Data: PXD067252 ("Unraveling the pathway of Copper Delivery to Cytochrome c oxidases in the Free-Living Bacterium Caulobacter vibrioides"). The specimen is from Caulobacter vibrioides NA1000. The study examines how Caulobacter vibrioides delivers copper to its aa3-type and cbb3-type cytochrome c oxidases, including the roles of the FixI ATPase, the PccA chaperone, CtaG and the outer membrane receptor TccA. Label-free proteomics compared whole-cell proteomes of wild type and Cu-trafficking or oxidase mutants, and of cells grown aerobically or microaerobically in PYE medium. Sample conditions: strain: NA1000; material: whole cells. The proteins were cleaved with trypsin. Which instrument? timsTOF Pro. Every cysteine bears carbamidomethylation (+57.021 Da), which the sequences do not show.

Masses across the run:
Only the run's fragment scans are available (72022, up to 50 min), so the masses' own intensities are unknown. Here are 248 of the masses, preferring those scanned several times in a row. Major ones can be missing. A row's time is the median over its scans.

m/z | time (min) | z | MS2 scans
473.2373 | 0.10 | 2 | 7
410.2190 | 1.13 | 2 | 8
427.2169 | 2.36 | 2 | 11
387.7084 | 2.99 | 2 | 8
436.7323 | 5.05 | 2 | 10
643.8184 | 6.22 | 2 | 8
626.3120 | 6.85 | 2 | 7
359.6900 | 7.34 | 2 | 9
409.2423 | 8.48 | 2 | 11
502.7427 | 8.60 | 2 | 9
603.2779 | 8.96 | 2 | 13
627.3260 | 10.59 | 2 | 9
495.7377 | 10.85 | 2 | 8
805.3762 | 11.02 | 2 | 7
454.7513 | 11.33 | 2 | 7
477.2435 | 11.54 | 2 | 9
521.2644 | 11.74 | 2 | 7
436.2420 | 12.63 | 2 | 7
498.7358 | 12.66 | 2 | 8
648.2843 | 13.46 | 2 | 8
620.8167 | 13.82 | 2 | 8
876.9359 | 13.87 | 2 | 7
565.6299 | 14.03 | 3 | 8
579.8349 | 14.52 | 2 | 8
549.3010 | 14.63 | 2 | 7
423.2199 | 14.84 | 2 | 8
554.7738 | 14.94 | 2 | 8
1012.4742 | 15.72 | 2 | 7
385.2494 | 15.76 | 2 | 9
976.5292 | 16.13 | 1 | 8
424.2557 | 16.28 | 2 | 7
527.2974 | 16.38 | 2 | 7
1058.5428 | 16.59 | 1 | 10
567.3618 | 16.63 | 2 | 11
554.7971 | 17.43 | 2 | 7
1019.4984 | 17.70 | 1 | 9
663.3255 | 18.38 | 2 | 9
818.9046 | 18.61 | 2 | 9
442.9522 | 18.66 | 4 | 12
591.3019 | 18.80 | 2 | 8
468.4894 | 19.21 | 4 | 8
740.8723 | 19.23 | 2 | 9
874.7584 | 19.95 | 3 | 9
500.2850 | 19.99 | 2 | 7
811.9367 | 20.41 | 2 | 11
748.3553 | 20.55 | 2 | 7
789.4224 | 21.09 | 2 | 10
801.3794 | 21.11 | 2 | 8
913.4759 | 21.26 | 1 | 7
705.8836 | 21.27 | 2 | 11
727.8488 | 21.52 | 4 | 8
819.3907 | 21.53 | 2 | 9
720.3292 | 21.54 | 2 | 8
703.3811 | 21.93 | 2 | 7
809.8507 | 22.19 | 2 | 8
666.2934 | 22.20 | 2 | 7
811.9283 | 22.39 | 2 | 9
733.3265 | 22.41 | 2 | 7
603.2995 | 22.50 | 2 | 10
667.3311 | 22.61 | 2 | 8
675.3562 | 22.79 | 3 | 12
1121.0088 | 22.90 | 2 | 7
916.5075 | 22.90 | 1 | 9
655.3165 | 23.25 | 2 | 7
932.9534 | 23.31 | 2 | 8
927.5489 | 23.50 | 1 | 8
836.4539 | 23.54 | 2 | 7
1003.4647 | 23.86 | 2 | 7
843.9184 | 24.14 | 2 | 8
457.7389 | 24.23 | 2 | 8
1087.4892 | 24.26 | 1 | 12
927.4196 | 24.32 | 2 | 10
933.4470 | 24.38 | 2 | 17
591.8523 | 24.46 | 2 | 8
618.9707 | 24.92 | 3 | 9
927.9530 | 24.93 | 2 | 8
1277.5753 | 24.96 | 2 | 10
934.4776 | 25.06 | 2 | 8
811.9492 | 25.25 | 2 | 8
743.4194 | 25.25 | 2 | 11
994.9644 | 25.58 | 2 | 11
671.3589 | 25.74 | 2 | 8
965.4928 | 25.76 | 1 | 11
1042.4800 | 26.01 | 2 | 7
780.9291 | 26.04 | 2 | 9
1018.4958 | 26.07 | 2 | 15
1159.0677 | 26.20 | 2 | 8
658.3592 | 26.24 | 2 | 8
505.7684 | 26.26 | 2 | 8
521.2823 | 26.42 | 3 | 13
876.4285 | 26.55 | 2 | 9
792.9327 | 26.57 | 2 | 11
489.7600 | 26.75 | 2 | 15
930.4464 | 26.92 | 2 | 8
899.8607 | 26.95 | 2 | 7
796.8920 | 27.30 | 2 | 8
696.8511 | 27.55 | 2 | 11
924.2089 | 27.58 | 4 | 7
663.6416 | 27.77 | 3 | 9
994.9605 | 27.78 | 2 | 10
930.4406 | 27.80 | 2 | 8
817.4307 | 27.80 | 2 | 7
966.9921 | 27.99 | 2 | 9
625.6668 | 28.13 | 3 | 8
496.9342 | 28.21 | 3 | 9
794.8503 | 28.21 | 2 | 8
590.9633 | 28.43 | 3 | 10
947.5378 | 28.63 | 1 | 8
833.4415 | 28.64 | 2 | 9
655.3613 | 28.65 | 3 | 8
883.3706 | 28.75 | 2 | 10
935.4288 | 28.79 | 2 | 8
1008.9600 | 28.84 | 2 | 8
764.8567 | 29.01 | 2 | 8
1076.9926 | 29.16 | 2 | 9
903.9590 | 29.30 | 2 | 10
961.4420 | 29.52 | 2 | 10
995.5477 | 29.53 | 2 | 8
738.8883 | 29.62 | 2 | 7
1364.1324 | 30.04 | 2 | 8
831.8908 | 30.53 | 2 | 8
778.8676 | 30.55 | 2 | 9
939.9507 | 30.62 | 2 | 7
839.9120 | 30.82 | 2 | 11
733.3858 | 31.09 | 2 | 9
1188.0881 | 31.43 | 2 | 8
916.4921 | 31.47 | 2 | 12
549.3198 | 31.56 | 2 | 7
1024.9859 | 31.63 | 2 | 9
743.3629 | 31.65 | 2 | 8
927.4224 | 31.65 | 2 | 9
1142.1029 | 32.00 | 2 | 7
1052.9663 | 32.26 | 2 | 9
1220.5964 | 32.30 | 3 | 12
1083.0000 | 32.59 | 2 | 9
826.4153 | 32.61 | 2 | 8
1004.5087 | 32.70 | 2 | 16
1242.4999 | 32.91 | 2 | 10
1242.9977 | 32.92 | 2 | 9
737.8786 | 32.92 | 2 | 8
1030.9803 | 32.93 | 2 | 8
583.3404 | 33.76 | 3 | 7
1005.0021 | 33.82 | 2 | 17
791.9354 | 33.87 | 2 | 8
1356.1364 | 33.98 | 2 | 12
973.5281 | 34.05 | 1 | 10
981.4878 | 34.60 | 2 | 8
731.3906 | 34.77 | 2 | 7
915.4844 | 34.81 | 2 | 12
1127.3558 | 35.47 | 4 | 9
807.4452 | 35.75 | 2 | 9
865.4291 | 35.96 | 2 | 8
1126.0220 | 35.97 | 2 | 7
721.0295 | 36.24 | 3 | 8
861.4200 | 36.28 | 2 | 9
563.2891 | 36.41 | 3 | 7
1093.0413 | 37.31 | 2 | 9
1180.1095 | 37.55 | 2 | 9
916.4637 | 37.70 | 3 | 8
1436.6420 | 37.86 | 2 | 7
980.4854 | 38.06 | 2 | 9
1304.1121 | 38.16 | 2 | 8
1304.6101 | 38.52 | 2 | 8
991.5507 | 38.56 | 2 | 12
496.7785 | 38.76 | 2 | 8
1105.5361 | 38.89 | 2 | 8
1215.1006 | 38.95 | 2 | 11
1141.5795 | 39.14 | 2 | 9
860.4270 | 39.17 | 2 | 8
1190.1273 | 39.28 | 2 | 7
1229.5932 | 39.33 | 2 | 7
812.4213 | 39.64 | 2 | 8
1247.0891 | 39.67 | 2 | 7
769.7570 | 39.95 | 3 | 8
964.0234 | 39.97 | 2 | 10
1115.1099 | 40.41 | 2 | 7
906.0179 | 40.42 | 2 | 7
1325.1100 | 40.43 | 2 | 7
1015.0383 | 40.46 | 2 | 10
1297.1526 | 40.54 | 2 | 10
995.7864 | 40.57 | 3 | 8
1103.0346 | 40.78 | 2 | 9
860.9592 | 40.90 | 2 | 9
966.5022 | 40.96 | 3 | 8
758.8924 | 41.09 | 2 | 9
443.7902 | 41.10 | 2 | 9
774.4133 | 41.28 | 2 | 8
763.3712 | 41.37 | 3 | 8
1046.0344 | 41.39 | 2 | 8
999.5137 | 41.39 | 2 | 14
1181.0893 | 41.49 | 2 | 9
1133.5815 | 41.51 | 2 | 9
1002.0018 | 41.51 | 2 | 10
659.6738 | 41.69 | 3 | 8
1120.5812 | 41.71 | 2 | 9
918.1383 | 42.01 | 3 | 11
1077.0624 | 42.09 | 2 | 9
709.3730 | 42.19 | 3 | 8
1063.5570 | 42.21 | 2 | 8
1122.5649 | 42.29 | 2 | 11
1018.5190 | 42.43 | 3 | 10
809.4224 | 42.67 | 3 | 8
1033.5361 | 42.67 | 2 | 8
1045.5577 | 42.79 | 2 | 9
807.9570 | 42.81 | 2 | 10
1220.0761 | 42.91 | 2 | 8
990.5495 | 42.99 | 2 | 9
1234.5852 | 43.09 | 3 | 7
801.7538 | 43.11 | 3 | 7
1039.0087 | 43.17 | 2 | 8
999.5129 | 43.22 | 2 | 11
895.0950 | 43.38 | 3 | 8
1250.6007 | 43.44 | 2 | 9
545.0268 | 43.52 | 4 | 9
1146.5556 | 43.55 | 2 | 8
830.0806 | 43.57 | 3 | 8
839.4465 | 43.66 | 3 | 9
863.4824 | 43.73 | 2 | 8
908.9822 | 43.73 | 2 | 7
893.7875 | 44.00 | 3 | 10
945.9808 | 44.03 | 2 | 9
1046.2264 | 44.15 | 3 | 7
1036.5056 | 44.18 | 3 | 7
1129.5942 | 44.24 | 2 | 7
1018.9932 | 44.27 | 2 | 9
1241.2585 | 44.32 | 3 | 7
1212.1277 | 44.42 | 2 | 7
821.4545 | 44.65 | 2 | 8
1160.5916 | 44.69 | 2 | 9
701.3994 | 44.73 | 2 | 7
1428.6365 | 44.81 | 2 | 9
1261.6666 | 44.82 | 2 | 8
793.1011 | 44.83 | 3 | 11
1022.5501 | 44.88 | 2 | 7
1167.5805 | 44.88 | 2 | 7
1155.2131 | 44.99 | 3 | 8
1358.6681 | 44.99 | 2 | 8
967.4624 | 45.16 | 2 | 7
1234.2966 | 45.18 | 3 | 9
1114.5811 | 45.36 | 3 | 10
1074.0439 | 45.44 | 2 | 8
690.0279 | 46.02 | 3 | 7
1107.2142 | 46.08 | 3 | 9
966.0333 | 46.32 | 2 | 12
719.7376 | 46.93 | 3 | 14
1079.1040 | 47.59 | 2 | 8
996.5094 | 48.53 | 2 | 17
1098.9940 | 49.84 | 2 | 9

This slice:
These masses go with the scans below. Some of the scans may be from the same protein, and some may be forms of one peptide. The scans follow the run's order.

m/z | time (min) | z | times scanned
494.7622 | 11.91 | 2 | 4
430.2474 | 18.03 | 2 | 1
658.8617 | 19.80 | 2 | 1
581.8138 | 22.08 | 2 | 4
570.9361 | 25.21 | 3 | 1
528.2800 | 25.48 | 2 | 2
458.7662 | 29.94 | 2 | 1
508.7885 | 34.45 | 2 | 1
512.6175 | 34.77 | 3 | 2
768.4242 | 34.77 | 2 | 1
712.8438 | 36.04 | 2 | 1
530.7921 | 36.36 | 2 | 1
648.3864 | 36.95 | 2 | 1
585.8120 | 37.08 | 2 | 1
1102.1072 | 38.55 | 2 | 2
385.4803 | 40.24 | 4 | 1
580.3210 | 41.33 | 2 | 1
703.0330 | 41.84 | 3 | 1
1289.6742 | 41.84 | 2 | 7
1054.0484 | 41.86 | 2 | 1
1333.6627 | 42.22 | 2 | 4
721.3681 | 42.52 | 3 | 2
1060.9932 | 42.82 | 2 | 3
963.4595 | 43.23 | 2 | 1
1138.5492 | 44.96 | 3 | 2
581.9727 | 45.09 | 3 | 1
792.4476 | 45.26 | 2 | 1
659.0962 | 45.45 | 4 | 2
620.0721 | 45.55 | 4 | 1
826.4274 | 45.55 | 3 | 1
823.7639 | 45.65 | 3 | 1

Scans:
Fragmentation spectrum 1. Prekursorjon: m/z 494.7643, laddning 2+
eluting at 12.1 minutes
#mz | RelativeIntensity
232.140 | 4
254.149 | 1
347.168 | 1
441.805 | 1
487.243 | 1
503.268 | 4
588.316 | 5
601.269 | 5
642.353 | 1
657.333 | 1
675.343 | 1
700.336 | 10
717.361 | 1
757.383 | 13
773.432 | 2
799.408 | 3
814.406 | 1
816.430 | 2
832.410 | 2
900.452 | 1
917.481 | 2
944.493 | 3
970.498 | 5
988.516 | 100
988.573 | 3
Best candidate: ATVVDRDGR, very high
Peaks accounted for: 232.140 y(2), 254.149 b(3)-H2O, 347.168 y(3), 503.268 y(4), 601.269 y(5)-NH3, 642.353 b(6), 700.336 y(6)-NH3, 717.361 y(6), 757.383 b(7), 799.408 y(7)-NH3, 814.406 b(8), 816.430 y(7), 900.452 y(8)-NH3, 917.481 y(8), 988.516 precursor

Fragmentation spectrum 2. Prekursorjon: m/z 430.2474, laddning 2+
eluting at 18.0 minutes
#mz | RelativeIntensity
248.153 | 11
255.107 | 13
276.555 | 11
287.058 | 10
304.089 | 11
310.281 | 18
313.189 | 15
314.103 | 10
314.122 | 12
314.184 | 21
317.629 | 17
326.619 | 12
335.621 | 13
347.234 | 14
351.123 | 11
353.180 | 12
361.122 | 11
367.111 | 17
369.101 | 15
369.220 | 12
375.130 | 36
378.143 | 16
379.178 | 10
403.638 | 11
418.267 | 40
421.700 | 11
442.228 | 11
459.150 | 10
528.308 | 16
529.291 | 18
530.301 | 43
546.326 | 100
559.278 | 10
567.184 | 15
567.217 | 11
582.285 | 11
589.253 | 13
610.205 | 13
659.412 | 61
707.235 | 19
Best candidate: AEIQAVTK, very high
Peaks accounted for: 313.189 IQA internal, 347.234 y(3), 418.267 y(4), 442.228 b(4), 528.308 y(5)-H2O, 529.291 y(5)-NH3, 546.326 y(5), 659.412 y(6)

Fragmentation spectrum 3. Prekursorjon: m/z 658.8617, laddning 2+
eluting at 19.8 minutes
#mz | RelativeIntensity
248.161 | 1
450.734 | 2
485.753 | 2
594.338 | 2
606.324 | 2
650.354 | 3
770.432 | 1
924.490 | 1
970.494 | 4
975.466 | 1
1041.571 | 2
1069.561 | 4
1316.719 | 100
Best candidate: EATRAEIQAVTK, high
Peaks accounted for: 248.161 y(2), 485.753 b(9)++, 594.338 y(11)++, 650.354 precursor-NH3++, 770.432 y(7)-H2O, 970.494 b(9), 1041.571 a(10), 1069.561 b(10), 1316.719 precursor

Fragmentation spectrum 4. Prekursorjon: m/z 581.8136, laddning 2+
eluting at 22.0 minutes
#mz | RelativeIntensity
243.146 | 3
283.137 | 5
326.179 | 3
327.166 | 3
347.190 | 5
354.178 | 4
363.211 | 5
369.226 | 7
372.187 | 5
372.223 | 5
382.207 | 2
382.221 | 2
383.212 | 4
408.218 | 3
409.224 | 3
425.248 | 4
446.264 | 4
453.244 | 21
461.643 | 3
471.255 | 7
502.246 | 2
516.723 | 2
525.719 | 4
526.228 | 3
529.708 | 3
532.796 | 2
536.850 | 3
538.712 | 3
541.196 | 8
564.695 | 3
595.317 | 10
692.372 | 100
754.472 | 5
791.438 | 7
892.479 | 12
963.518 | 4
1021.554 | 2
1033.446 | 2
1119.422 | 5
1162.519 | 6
Best candidate: AAGATVPPEPPR, very high
Peaks accounted for: 354.178 b(5)-H2O, 369.226 y(3), 372.187 b(5), 453.244 b(6)-H2O, 471.255 b(6), 595.317 y(5), 692.372 y(6), 791.438 y(7), 892.479 y(8), 963.518 y(9)

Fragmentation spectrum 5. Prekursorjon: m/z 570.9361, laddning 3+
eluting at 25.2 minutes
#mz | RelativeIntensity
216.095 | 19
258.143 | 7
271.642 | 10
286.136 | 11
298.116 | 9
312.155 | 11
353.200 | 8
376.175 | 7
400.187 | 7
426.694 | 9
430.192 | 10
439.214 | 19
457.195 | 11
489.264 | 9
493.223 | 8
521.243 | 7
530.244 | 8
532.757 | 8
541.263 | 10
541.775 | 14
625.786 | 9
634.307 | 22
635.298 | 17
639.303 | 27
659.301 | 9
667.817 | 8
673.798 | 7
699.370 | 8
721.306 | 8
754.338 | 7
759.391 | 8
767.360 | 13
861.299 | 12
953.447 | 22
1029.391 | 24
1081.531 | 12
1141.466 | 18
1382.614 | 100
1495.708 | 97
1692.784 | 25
Best candidate: TNIDGEKWQAEYEK, very high
Peaks accounted for: 216.095 b(2), 258.143 y(2)-H2O, 312.155 b(3)-NH3, 430.192 DGEK internal, 439.214 y(3), 532.757 y(8)-NH3++, 541.263 y(8)++, 625.786 y(10)-NH3++, 634.307 y(10)++, 639.303 y(5), 767.360 y(6), 953.447 y(7), 1081.531 y(8), 1382.614 y(11), 1495.708 y(12)

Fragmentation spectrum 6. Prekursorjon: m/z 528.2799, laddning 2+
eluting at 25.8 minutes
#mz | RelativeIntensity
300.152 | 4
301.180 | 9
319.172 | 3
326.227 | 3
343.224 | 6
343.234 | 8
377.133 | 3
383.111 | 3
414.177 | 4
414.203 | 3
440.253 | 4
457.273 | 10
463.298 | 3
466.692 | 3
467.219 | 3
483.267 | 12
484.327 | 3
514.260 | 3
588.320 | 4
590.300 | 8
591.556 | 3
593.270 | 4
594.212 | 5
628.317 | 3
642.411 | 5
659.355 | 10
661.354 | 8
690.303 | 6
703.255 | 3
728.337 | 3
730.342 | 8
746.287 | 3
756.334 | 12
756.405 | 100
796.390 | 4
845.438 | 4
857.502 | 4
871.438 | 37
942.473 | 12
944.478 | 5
Best candidate: LADPAMNPVK, very high
Peaks accounted for: 300.152 b(3), 343.234 y(3), 414.177 PAMN internal, 440.253 y(4)-NH3, 457.273 y(4), 588.320 y(5), 659.355 y(6), 756.405 y(7), 871.438 y(8), 942.473 y(9)

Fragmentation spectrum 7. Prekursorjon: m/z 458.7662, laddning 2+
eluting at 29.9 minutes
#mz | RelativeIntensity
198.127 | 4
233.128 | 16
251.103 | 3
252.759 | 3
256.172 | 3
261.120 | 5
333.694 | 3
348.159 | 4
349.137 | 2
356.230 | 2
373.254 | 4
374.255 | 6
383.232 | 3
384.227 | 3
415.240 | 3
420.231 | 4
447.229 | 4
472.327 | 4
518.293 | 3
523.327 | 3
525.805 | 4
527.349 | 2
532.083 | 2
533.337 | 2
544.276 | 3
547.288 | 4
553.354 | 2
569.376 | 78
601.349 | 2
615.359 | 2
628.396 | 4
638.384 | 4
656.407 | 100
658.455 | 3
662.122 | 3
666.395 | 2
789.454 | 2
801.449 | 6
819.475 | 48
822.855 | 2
Best candidate: PYSPVVVR, very high
Peaks accounted for: 233.128 a(2), 251.103 YS internal, 261.120 b(2), 348.159 b(3), 356.230 y(3)-NH3, 373.254 y(3), 383.232 SPVV internal, 472.327 y(4), 544.276 b(5), 569.376 y(5), 656.407 y(6), 801.449 y(7)-H2O, 819.475 y(7)

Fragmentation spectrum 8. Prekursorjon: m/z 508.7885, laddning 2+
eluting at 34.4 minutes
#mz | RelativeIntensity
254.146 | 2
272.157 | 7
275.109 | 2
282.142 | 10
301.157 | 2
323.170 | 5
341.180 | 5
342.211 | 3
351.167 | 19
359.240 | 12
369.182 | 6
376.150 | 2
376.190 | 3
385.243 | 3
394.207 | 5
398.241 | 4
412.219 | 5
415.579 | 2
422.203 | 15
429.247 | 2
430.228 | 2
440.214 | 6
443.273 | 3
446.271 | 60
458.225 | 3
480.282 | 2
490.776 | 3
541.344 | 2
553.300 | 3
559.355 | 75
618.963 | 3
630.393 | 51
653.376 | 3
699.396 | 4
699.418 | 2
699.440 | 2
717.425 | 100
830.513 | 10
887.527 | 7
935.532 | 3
Best candidate: EGLSALSIAR, very high
Peaks accounted for: 272.157 a(3), 282.142 b(3)-H2O, 342.211 y(3)-NH3, 359.240 y(3), 385.243 LSAL internal, 429.247 y(4)-NH3, 430.228 a(5), 440.214 b(5)-H2O, 446.271 y(4), 458.225 b(5), 541.344 y(5)-H2O, 553.300 b(6)-H2O, 559.355 y(5), 630.393 y(6), 699.418 y(7)-H2O, 717.425 y(7), 830.513 y(8), 887.527 y(9)

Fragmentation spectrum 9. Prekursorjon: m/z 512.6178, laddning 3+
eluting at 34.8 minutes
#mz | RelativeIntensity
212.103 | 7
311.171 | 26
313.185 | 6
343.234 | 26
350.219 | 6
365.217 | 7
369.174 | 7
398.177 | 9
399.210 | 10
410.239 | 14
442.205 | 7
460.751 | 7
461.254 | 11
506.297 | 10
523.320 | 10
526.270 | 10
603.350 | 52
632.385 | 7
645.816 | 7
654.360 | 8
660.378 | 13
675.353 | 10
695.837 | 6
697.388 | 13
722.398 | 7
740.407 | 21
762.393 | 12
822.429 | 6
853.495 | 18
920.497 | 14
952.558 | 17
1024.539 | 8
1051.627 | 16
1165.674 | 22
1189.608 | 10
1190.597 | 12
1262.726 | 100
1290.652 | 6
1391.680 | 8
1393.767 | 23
Best candidate: AAMPNVVLHPYPVK, very high
Peaks accounted for: 212.103 PN internal, 311.171 PNV internal, 313.185 NVV internal, 343.234 y(3), 350.219 VLH internal, 410.239 PNVV internal, 506.297 y(4), 523.320 PNVVL internal, 603.350 y(5), 660.378 PNVVLH internal, 697.388 y(12)++, 740.407 y(6), 853.495 y(7), 952.558 y(8), 1051.627 y(9), 1165.674 y(10), 1262.726 y(11), 1290.652 b(12), 1393.767 y(12)

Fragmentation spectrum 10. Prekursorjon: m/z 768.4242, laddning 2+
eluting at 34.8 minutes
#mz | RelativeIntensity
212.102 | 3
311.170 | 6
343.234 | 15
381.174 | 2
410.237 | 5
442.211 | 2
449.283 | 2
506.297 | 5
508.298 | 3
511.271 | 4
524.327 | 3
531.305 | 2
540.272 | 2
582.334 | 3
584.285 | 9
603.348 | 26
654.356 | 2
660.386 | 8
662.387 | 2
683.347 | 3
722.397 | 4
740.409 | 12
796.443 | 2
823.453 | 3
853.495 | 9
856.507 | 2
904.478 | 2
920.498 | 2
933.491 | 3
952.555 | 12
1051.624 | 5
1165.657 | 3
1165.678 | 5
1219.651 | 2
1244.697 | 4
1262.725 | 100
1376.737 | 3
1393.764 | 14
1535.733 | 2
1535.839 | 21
The same neutral mass as scan 9, in a different charge state and at about the same time. Shared peaks include scan 9's y(5), y(6), y(7), y(8), y(9), y(10), y(11) and y(12).
Best candidate: AAMPNVVLHPYPVK, very high
Peaks accounted for: 212.102 PN internal, 311.170 PNV internal, 343.234 y(3), 410.237 PNVV internal, 442.211 MPNV internal, 449.283 VVLH internal, 506.297 y(4), 584.285 b(6), 603.348 y(5), 660.386 PNVVLH internal, 683.347 b(7), 740.409 y(6), 796.443 b(8), 853.495 y(7), 933.491 b(9), 952.555 y(8), 1051.624 y(9), 1165.678 y(10), 1262.725 y(11), 1376.737 y(12)-NH3, 1393.764 y(12), 1535.839 precursor

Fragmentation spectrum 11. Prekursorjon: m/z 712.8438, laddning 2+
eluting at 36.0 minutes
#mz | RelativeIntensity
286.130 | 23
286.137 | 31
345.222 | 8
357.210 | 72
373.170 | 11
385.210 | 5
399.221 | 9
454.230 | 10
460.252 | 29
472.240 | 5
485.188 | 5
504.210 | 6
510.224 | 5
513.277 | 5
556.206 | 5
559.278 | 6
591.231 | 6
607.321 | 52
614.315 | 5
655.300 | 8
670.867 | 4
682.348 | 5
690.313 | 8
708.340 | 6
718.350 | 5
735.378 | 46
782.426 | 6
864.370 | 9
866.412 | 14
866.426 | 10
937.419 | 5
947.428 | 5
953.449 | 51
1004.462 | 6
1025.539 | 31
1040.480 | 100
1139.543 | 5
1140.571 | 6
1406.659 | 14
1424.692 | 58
Best candidate: LGDVSSMQFN[Deamidated]GLR, very high
Peaks accounted for: 286.137 b(3), 345.222 y(3), 385.210 b(4), 454.230 b(5)-H2O, 460.252 y(4), 472.240 b(5), 559.278 b(6), 607.321 y(5), 690.313 b(7), 718.350 y(6)-NH3, 735.378 y(6), 866.426 y(7), 947.428 b(9)-H2O, 953.449 y(8), 1040.480 y(9), 1139.543 y(10), 1424.692 precursor

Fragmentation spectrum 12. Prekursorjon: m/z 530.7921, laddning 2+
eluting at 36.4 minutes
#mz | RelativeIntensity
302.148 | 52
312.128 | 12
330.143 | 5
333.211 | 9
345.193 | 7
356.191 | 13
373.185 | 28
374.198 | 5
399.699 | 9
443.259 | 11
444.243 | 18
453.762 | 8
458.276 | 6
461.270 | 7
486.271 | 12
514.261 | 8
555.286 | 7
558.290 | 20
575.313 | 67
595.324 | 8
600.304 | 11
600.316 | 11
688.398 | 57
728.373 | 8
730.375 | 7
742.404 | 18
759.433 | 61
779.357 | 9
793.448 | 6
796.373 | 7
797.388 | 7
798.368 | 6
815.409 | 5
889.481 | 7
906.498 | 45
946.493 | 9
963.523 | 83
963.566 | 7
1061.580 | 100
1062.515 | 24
Best candidate: PGFALNQSVK, very high
Peaks accounted for: 302.148 b(3), 312.128 NQS-H2O internal, 330.143 NQS internal, 333.211 y(3), 345.193 a(4), 356.191 LNQ internal, 373.185 b(4), 443.259 y(4)-H2O, 444.243 y(4)-NH3, 453.762 y(8)++, 458.276 a(5), 461.270 y(4), 486.271 b(5), 558.290 y(5)-NH3, 575.313 y(5), 600.316 b(6), 688.398 y(6), 728.373 b(7), 742.404 y(7)-NH3, 759.433 y(7), 797.388 b(8)-H2O, 798.368 b(8)-NH3, 815.409 b(8), 889.481 y(8)-NH3, 906.498 y(8), 946.493 y(9)-NH3, 963.523 y(9)

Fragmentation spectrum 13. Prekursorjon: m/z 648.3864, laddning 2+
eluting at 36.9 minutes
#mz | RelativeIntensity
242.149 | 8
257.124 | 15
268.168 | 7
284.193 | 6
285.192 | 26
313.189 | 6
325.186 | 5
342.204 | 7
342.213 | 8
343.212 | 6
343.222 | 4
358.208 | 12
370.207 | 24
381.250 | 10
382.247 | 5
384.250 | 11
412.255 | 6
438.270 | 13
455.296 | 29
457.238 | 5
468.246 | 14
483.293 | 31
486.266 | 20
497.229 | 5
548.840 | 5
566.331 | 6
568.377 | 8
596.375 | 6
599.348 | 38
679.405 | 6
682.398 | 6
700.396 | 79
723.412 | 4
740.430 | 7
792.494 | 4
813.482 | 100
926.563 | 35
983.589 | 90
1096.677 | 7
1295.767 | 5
Best candidate: AGAIGLITIQNPK, very high
Peaks accounted for: 242.149 IQ internal, 285.192 a(4), 313.189 b(4), 342.213 a(5), 358.208 y(3), 370.207 b(5), 455.296 a(6), 457.238 TIQN internal, 483.293 b(6), 486.266 y(4), 548.840 y(10)++, 568.377 a(7), 596.375 b(7), 599.348 y(5), 679.405 b(8)-H2O, 682.398 y(6)-H2O, 700.396 y(6), 792.494 b(9)-H2O, 813.482 y(7), 926.563 y(8), 983.589 y(9), 1096.677 y(10), 1295.767 precursor

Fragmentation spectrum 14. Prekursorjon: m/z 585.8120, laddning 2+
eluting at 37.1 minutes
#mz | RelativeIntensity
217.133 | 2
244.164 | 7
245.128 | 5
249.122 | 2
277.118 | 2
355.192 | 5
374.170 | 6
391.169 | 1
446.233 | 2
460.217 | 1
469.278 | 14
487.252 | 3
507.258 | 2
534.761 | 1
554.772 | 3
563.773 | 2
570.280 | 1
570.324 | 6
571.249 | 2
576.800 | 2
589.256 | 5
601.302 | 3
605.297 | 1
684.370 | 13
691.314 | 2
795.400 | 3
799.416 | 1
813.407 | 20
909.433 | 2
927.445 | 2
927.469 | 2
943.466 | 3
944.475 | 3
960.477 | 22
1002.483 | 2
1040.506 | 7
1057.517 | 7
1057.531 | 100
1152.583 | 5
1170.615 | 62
Best candidate: LPFENTPQPK, very high
Peaks accounted for: 217.133 PF-CO internal, 244.164 y(2), 245.128 PF internal, 249.122 FE-CO internal, 277.118 FE internal, 355.192 y(3)-NH3, 374.170 PFE internal, 469.278 y(4), 487.252 b(4), 570.324 y(5), 576.800 precursor-H2O++, 601.302 b(5), 684.370 y(6), 795.400 y(7)-H2O, 813.407 y(7), 909.433 b(8)-H2O, 927.445 b(8), 943.466 y(8)-NH3, 944.475 y(8)-NH3 iso1, 960.477 y(8), 1040.506 y(9)-NH3, 1057.531 y(9), 1170.615 precursor

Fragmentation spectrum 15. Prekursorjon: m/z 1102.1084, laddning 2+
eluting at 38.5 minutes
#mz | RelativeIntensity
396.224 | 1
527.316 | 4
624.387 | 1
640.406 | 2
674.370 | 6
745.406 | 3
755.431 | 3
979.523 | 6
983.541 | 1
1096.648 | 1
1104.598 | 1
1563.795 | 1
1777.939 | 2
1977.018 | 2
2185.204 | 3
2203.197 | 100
Best candidate: IIAQTLDIDIQPHAPSLETK, high
Peaks accounted for: 527.316 b(5), 640.406 b(6), 674.370 y(6), 745.406 y(7), 755.431 b(7), 979.523 y(9), 983.541 b(9), 1563.795 y(14), 1777.939 y(16), 1977.018 y(18), 2203.197 precursor

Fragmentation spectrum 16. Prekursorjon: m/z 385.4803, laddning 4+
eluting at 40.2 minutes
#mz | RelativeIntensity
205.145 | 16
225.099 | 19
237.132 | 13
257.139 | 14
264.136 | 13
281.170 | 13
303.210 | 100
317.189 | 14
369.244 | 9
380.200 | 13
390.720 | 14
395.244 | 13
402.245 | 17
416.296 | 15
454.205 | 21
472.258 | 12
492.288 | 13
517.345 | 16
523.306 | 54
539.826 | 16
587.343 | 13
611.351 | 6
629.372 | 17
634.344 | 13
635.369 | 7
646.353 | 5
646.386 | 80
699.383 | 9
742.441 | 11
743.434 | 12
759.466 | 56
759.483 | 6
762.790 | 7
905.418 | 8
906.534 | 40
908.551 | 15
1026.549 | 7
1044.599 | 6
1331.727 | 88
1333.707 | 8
Best candidate: PISVVHFLETIKR, very high
Peaks accounted for: 237.132 VH internal, 303.210 y(2), 317.189 b(6)++, 390.720 b(7)++, 416.296 y(3), 517.345 y(4), 646.386 y(5), 742.441 y(6)-NH3, 759.466 y(6), 906.534 y(7), 1026.549 y(8)-NH3

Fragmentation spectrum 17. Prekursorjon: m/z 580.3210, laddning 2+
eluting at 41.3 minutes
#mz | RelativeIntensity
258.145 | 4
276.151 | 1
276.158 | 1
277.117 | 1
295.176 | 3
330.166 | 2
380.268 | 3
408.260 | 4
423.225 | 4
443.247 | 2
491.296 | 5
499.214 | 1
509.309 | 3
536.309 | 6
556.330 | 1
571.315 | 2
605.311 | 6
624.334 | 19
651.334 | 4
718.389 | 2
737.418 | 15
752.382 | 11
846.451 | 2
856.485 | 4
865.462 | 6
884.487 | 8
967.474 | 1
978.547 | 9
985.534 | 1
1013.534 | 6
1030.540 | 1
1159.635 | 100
Best candidate: no confident match

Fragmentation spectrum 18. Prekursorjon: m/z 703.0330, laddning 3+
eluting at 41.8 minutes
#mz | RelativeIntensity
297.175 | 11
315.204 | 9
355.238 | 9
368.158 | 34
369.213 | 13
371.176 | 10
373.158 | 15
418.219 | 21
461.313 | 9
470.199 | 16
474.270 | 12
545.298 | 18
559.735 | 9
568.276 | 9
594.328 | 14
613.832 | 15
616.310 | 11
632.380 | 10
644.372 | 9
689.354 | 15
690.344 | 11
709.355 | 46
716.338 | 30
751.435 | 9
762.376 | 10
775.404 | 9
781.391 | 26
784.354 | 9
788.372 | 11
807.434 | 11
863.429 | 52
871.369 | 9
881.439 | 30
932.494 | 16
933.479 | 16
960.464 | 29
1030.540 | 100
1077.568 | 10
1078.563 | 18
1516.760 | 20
Best candidate: THEIIDATPVPDWAFVAPK, high
Peaks accounted for: 315.204 y(3), 368.158 b(3), 369.213 ATPV internal, 594.328 b(5), 613.832 y(11)++, 632.380 y(6), 709.355 b(6), 762.376 b(7)-H2O, 863.429 b(8)-H2O, 881.439 b(8), 933.479 y(8), 1030.540 y(9), 1077.568 b(10)

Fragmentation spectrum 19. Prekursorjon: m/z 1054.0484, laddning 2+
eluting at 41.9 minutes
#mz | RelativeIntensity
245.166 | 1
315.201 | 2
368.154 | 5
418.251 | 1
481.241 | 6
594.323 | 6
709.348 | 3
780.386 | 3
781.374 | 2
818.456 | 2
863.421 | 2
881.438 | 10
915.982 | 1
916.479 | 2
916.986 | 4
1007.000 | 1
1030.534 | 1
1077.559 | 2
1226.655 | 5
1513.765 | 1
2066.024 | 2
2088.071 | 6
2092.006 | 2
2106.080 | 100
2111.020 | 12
The same neutral mass as scan 18, at another charge and at about the same time. Shared peaks include that scan's b(3), b(5), b(6), b(8), b(10), y(3) and y(9).
Best candidate: THEIIDATPVPDWAFVAPK, very high
Peaks accounted for: 315.201 y(3), 368.154 b(3), 481.241 b(4), 594.323 b(5), 709.348 b(6), 780.386 b(7), 818.456 y(7), 863.421 b(8)-H2O, 881.438 b(8), 1030.534 y(9), 1077.559 b(10), 1226.655 y(11), 1513.765 y(14)

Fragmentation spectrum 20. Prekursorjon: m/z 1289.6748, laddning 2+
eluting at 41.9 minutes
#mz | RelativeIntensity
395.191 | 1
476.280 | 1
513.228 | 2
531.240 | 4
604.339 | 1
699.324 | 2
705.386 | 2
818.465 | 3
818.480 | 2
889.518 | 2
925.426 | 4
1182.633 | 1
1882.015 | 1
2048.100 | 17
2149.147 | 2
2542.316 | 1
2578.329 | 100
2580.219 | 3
Best candidate: VDQSTPAPEPPISDGVVALTGASTLR, high
Peaks accounted for: 395.191 PAPE internal, 476.280 y(4), 513.228 b(5)-H2O, 531.240 b(5), 604.339 y(6), 699.324 b(7), 705.386 y(7), 818.465 y(17)-H2O++, 818.480 y(8), 889.518 y(9), 925.426 b(9), 1182.633 y(24)++, 2048.100 y(21), 2149.147 y(22), 2578.329 precursor

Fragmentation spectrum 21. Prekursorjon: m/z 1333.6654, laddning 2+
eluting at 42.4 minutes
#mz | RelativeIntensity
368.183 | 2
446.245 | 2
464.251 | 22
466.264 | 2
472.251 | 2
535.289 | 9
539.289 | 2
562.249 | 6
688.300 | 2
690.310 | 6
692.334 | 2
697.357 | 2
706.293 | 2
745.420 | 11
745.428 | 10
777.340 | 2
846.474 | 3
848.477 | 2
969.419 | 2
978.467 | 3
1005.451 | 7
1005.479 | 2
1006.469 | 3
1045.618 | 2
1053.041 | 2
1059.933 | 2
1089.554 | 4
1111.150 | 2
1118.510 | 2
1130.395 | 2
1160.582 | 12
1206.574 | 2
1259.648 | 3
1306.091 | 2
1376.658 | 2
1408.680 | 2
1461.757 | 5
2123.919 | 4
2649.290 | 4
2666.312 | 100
Best candidate: DADFIQSDITVTTVADQTPIAPGYK, very high
Peaks accounted for: 464.251 y(4), 535.289 y(5), 562.249 b(5), 690.310 b(6), 745.428 y(7), 777.340 b(7), 846.474 y(8), 1005.451 b(9), 1053.041 y(20)++, 1089.554 y(10), 1160.582 y(11), 1259.648 y(12), 1461.757 y(14), 2666.312 precursor

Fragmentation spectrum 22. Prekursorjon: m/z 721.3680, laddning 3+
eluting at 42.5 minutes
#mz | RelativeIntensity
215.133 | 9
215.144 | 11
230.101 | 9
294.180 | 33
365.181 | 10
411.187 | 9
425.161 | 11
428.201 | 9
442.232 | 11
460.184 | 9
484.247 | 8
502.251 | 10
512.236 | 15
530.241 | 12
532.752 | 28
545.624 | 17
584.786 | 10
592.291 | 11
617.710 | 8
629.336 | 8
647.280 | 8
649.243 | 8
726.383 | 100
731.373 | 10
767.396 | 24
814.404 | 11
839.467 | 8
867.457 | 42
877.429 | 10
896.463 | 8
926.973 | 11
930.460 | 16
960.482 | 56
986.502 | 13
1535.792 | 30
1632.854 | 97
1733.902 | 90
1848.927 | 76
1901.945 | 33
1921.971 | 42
Best candidate: EIADTPERPQWLPTSFFK, very high
Peaks accounted for: 294.180 y(2), 411.187 b(4)-H2O, 502.251 a(5), 512.236 b(5)-H2O, 530.241 b(5), 629.336 y(5), 726.383 y(6), 767.396 b(13)++, 839.467 y(7), 867.457 y(14)++, 960.482 y(16)++, 1535.792 y(12), 1632.854 y(13), 1733.902 y(14), 1848.927 y(15), 1901.945 y(16)-H2O

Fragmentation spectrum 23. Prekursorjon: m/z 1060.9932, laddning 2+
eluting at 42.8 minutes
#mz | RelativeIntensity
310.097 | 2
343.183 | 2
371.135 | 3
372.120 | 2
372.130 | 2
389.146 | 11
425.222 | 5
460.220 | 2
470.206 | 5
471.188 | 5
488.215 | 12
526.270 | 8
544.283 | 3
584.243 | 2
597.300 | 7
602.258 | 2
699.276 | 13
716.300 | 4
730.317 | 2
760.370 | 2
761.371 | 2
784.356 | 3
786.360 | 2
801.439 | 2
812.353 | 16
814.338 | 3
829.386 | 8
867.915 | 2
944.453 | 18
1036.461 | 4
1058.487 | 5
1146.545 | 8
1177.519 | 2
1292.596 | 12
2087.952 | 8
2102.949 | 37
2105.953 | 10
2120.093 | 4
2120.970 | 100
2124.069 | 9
Best candidate: QEMVNNIFSNPSYATMFK, very high
Peaks accounted for: 371.135 b(3)-H2O, 372.120 b(3)-NH3, 389.146 b(3), 425.222 y(3), 460.220 a(4), 470.206 b(4)-H2O, 471.188 b(4)-NH3, 488.215 b(4), 526.270 y(4), 584.243 b(5)-H2O, 597.300 y(5), 602.258 b(5), 699.276 b(6)-NH3, 716.300 b(6), 760.370 y(6), 812.353 b(7)-NH3, 829.386 b(7), 944.453 y(8), 1058.487 y(9), 1177.519 b(10), 1292.596 y(11), 2120.970 precursor

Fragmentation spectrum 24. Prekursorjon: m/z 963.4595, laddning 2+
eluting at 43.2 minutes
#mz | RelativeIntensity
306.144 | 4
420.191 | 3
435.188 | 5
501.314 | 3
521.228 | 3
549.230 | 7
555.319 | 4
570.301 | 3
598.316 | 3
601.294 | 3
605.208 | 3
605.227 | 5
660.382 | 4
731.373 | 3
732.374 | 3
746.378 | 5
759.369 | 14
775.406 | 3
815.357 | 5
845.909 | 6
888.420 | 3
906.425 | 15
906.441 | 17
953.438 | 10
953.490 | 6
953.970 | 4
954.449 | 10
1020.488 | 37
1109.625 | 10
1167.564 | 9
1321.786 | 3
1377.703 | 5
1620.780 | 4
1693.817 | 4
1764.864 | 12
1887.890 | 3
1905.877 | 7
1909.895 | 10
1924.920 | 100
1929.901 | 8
Best candidate: YAAEGGPIFPDCFNLVR, high
Peaks accounted for: 306.144 b(3), 435.188 b(4), 501.314 y(4), 549.230 b(6), 731.373 a(8), 746.378 y(13)++, 759.369 b(8), 888.420 b(9)-H2O, 906.425 y(7)-NH3, 906.441 b(9), 954.449 precursor-H2O++, 1020.488 y(8), 1167.564 y(9), 1377.703 y(11), 1620.780 y(14)

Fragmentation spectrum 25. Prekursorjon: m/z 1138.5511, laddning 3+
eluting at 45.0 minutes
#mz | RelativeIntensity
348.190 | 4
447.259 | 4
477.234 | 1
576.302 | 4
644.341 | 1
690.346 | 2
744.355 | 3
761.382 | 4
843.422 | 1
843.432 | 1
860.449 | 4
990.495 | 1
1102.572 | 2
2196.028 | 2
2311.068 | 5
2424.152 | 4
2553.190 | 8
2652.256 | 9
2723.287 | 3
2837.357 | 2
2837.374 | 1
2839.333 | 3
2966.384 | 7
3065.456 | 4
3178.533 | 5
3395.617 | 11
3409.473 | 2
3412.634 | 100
Best candidate: no confident match
Seems to contain ions of: AYLVENAVELDDDAMEAYLGGEEPSIETIKK [z=3] - 348.190 b(3), 447.259 b(4), 576.302 b(5), 690.346 b(6), 761.382 b(7), 860.449 b(8), 1102.572 b(10), 2196.028 y(20), 2311.068 y(21), 2424.152 y(22), 2553.190 y(23), 2652.256 y(24), 2723.287 y(25), 2837.357 y(26), 2966.384 y(27), 3065.456 y(28), 3178.533 y(29)

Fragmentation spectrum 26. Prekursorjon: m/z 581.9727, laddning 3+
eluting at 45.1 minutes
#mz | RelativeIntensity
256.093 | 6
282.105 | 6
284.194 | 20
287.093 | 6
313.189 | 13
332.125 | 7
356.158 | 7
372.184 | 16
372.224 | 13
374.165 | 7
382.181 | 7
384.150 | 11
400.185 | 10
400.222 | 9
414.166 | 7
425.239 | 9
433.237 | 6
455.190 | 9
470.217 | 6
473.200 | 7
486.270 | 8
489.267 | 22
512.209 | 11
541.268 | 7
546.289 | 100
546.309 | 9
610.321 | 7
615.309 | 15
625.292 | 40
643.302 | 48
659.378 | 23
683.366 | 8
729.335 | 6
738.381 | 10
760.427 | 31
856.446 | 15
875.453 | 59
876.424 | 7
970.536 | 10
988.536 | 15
Best candidate: GADSAAGLIIDTIGGDGLK, high
Peaks accounted for: 313.189 AAGL internal, 384.150 b(5)-H2O, 455.190 b(6)-H2O, 473.200 b(6), 489.267 y(5), 512.209 b(7)-H2O, 546.289 y(6), 615.309 a(8), 625.292 b(8)-H2O, 643.302 b(8), 659.378 y(7), 738.381 b(9)-H2O, 760.427 y(8), 875.453 y(9), 970.536 y(10)-H2O, 988.536 y(10)

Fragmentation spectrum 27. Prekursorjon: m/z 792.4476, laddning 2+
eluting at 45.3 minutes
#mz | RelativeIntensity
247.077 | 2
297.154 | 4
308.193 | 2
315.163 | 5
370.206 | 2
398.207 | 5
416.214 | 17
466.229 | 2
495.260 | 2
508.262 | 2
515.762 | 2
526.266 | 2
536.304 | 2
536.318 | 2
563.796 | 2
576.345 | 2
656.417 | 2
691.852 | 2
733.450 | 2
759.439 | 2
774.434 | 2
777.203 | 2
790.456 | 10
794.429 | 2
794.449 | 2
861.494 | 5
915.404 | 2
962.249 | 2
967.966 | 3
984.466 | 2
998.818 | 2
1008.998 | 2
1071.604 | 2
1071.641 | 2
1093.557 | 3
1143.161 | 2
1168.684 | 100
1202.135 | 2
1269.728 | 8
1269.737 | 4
Best candidate: NSLTPPLAGALLFNR, high
Peaks accounted for: 297.154 b(3)-H2O, 315.163 b(3), 398.207 b(4)-H2O, 416.214 b(4), 495.260 b(5)-H2O, 536.318 y(10)++, 790.456 y(7), 794.449 b(8), 861.494 y(8), 1071.641 y(10), 1168.684 y(11), 1269.728 y(12)

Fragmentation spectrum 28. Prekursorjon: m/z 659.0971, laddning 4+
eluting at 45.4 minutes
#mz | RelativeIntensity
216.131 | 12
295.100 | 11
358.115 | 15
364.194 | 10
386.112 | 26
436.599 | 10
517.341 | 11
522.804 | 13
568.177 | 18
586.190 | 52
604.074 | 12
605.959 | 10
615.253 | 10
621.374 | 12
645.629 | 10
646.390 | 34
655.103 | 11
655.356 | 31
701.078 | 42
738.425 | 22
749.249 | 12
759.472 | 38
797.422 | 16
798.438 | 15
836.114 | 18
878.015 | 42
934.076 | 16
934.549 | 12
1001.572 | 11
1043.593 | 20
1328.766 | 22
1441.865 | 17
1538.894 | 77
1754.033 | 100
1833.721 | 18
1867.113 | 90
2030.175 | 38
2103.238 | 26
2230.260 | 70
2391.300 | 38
Compared with scan 16, this peptide measures about 1094.47 Da heavier. Recurring here: that scan's y(4), y(5) and y(6).
Best candidate: EGGCEAYISKPISVVHFLETIKR, very high
Peaks accounted for: 216.131 y(5)+++, 386.112 b(4)-H2O, 517.341 y(4), 586.190 b(6)-H2O, 621.374 y(10)++, 646.390 y(5), 701.078 y(18)+++, 749.249 b(7)-H2O, 759.472 y(6), 797.422 y(20)+++, 934.076 y(16)++, 1043.593 y(8), 1328.766 y(11), 1441.865 y(12), 1538.894 y(13), 1754.033 y(15), 1867.113 y(16), 2030.175 y(17), 2230.260 y(19)

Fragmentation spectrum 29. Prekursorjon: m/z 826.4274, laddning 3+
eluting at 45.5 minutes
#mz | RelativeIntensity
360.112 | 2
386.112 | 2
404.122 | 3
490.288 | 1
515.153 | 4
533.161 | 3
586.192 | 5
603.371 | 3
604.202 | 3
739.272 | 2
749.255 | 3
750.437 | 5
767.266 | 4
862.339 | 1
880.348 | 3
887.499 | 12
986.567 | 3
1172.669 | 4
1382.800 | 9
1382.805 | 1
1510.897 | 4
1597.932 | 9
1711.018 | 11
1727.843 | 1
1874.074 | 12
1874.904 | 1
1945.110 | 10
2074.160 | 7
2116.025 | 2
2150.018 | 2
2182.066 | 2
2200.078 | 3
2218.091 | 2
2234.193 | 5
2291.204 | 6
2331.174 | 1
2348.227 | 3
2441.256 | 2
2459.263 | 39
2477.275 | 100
Relative to scan 28, the neutral mass is about 156.10 Da lighter. Moved by the same mass: scan 28's y(5) to 490.288 (y(4) here), y(6) to 603.371 (y(5) here), y(8) to 887.499 (y(7) here), y(11) to 1172.669 (y(10) here), y(13) to 1382.805 (y(12) here).
Best candidate: EGGCEAYISKPISVVHFLETIK, very high
Peaks accounted for: 386.112 b(4)-H2O, 404.122 b(4), 490.288 y(4), 515.153 b(5)-H2O, 533.161 b(5), 586.192 b(6)-H2O, 603.371 y(5), 604.202 b(6), 739.272 a(7), 749.255 b(7)-H2O, 750.437 y(6), 767.266 b(7), 862.339 b(8)-H2O, 880.348 b(8), 887.499 y(7), 986.567 y(8), 1172.669 y(10), 1382.805 y(12), 1510.897 y(13), 1597.932 y(14), 1711.018 y(15), 1727.843 b(16), 1874.074 y(16), 1874.904 b(17), 1945.110 y(17), 2074.160 y(18), 2200.078 b(20)-H2O, 2218.091 b(20), 2234.193 y(19), 2291.204 y(20), 2331.174 b(21), 2348.227 y(21), 2477.275 precursor

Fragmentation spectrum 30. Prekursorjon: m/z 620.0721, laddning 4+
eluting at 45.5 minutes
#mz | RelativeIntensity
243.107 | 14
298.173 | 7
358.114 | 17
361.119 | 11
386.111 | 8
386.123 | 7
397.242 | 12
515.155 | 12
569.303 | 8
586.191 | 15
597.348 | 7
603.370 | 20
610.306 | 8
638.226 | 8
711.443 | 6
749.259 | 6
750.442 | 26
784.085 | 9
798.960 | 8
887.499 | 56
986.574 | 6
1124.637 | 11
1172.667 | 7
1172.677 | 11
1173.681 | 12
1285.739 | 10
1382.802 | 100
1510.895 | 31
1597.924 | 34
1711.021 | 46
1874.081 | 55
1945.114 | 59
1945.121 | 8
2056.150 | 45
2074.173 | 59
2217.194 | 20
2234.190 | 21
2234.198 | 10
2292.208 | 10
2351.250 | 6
The same neutral mass as scan 29, at another charge and at about the same time. Recurring here: scan 29's y(12), y(13), y(14), y(15), y(16), y(17), y(18) and y(19).
Best candidate: EGGCEAYISKPISVVHFLETIK, very high
Peaks accounted for: 298.173 PIS internal, 361.119 CEA internal, 386.111 b(4)-H2O, 397.242 PISV internal, 515.155 b(5)-H2O, 586.191 b(6)-H2O, 603.370 y(5), 749.259 b(7)-H2O, 750.442 y(6), 887.499 y(7), 986.574 y(8), 1172.667 y(10), 1285.739 y(11), 1382.802 y(12), 1510.895 y(13), 1597.924 y(14), 1711.021 y(15), 1874.081 y(16), 1945.114 y(17), 2056.150 y(18)-H2O, 2074.173 y(18), 2217.194 y(19)-NH3, 2234.190 y(19)

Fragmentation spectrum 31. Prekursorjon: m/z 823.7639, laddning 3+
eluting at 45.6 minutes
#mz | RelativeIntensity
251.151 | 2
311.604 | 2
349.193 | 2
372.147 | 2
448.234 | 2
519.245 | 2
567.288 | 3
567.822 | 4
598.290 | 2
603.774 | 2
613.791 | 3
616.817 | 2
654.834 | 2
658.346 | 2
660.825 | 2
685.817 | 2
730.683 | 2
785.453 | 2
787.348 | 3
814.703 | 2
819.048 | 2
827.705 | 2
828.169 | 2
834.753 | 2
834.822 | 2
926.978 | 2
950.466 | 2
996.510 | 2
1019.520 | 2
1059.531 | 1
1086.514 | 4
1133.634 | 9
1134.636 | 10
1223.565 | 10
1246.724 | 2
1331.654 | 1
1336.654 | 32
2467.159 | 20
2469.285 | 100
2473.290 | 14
Best candidate: WLKEDDDLAHIPVVAVTAFAMK, high
Peaks accounted for: 349.193 y(3), 567.288 y(5), 603.774 b(10)-NH3++, 787.348 b(6), 1086.514 b(9), 1133.634 y(11), 1134.636 y(11) iso1, 1223.565 b(10), 1246.724 y(12), 1336.654 b(11), 2469.285 precursor

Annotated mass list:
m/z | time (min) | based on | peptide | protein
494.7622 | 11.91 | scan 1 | ATVVDRDGR | Uncharacterized protein (A0A0H3C615)
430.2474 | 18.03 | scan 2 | AEIQAVTK | YdcF-like family protein (A0A0H3C9H1)
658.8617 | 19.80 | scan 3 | EATRAEIQAVTK | YdcF-like family protein (A0A0H3C9H1)
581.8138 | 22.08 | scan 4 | AAGATVPPEPPR | Uncharacterized protein (A0A0H3C615)
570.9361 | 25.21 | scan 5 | TNIDGEKWQAEYEK | Aminopeptidase N (A0A0H3CCT8)
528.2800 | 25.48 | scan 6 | LADPAMNPVK | M28-family zinc peptidase (A0A0H3CB63)
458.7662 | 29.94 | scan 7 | PYSPVVVR | Uncharacterized protein (A0A0H3C615)
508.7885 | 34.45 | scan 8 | EGLSALSIAR | divK
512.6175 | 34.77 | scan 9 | AAMPNVVLHPYPVK | YdcF-like family protein (A0A0H3C9H1)
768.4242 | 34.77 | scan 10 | AAMPNVVLHPYPVK | YdcF-like family protein (A0A0H3C9H1)
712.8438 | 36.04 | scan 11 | LGDVSSMQFN[Deamidated]GLR | Aminopeptidase N (A0A0H3CCT8)
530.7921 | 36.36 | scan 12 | PGFALNQSVK | M28-family zinc peptidase (A0A0H3CB63)
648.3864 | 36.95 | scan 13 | AGAIGLITIQNPK | M28-family zinc peptidase (A0A0H3CB63)
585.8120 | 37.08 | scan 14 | LPFENTPQPK | Aminopeptidase N (A0A0H3CCT8)
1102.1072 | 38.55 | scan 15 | IIAQTLDIDIQPHAPSLETK | Aminopeptidase N (A0A0H3CCT8)
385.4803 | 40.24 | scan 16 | PISVVHFLETIKR | divK
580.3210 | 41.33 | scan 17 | not assigned | -
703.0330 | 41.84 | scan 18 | THEIIDATPVPDWAFVAPK | Aminopeptidase N (A0A0H3CCT8)
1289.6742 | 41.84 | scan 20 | VDQSTPAPEPPISDGVVALTGASTLR | YdcF-like family protein (A0A0H3C9H1)
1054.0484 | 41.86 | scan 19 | THEIIDATPVPDWAFVAPK | Aminopeptidase N (A0A0H3CCT8)
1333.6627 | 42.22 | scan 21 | DADFIQSDITVTTVADQTPIAPGYK | Aminopeptidase N (A0A0H3CCT8)
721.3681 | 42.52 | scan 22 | EIADTPERPQWLPTSFFK | M28-family zinc peptidase (A0A0H3CB63)
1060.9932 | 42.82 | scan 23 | QEMVNNIFSNPSYATMFK | Uncharacterized protein (A0A0H3C615)
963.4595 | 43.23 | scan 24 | YAAEGGPIFPDCFNLVR | Toxin protein module HipA (A0A0H3C5Z1)
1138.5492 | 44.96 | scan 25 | not assigned | -
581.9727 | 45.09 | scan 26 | GADSAAGLIIDTIGGDGLK | Uncharacterized protein (A0A0H3C615)
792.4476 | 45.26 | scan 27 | NSLTPPLAGALLFNR | Aminopeptidase N (A0A0H3CCT8)
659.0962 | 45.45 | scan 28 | EGGCEAYISKPISVVHFLETIKR | divK
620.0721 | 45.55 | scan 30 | EGGCEAYISKPISVVHFLETIK | divK
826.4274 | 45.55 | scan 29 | EGGCEAYISKPISVVHFLETIK | divK
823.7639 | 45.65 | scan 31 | WLKEDDDLAHIPVVAVTAFAMK | divK

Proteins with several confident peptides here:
- Scans 1, 4, 7, 23 and 26: 5 peptides of Uncharacterized protein (CCNA_00519, A0A0H3C615). These scans cover residues 127-163, 186-194, 236-243 and 316-327 of its 358 residues.
- Scans 2, 3, 9, 10 and 20: 4 peptides of YdcF-like family protein (CCNA_02301, A0A0H3C9H1). These scans cover residues 25-50, 74-85 and 141-154 of its 205 residues.
- Scans 5, 11, 14, 15, 18, 19, 21 and 27: 7 peptides of Aminopeptidase N (CCNA_03680, A0A0H3CCT8). These scans cover residues 228-242, 390-408, 598-611, 614-643, 769-781 and 783-807 of its 1195 residues.
- Scans 6, 12, 13 and 22: 4 peptides of M28-family zinc peptidase (CCNA_02662, A0A0H3CB63). These scans cover residues 189-201, 221-230, 268-277 and 511-528 of its 534 residues.
- Scans 8, 16, 28, 29, 30 and 31: 5 peptides of Response regulator receiver protein DivK (divK, A0A0H3C9D0). These scans cover residues 34-43, 67-88 and 96-118 of its 125 residues.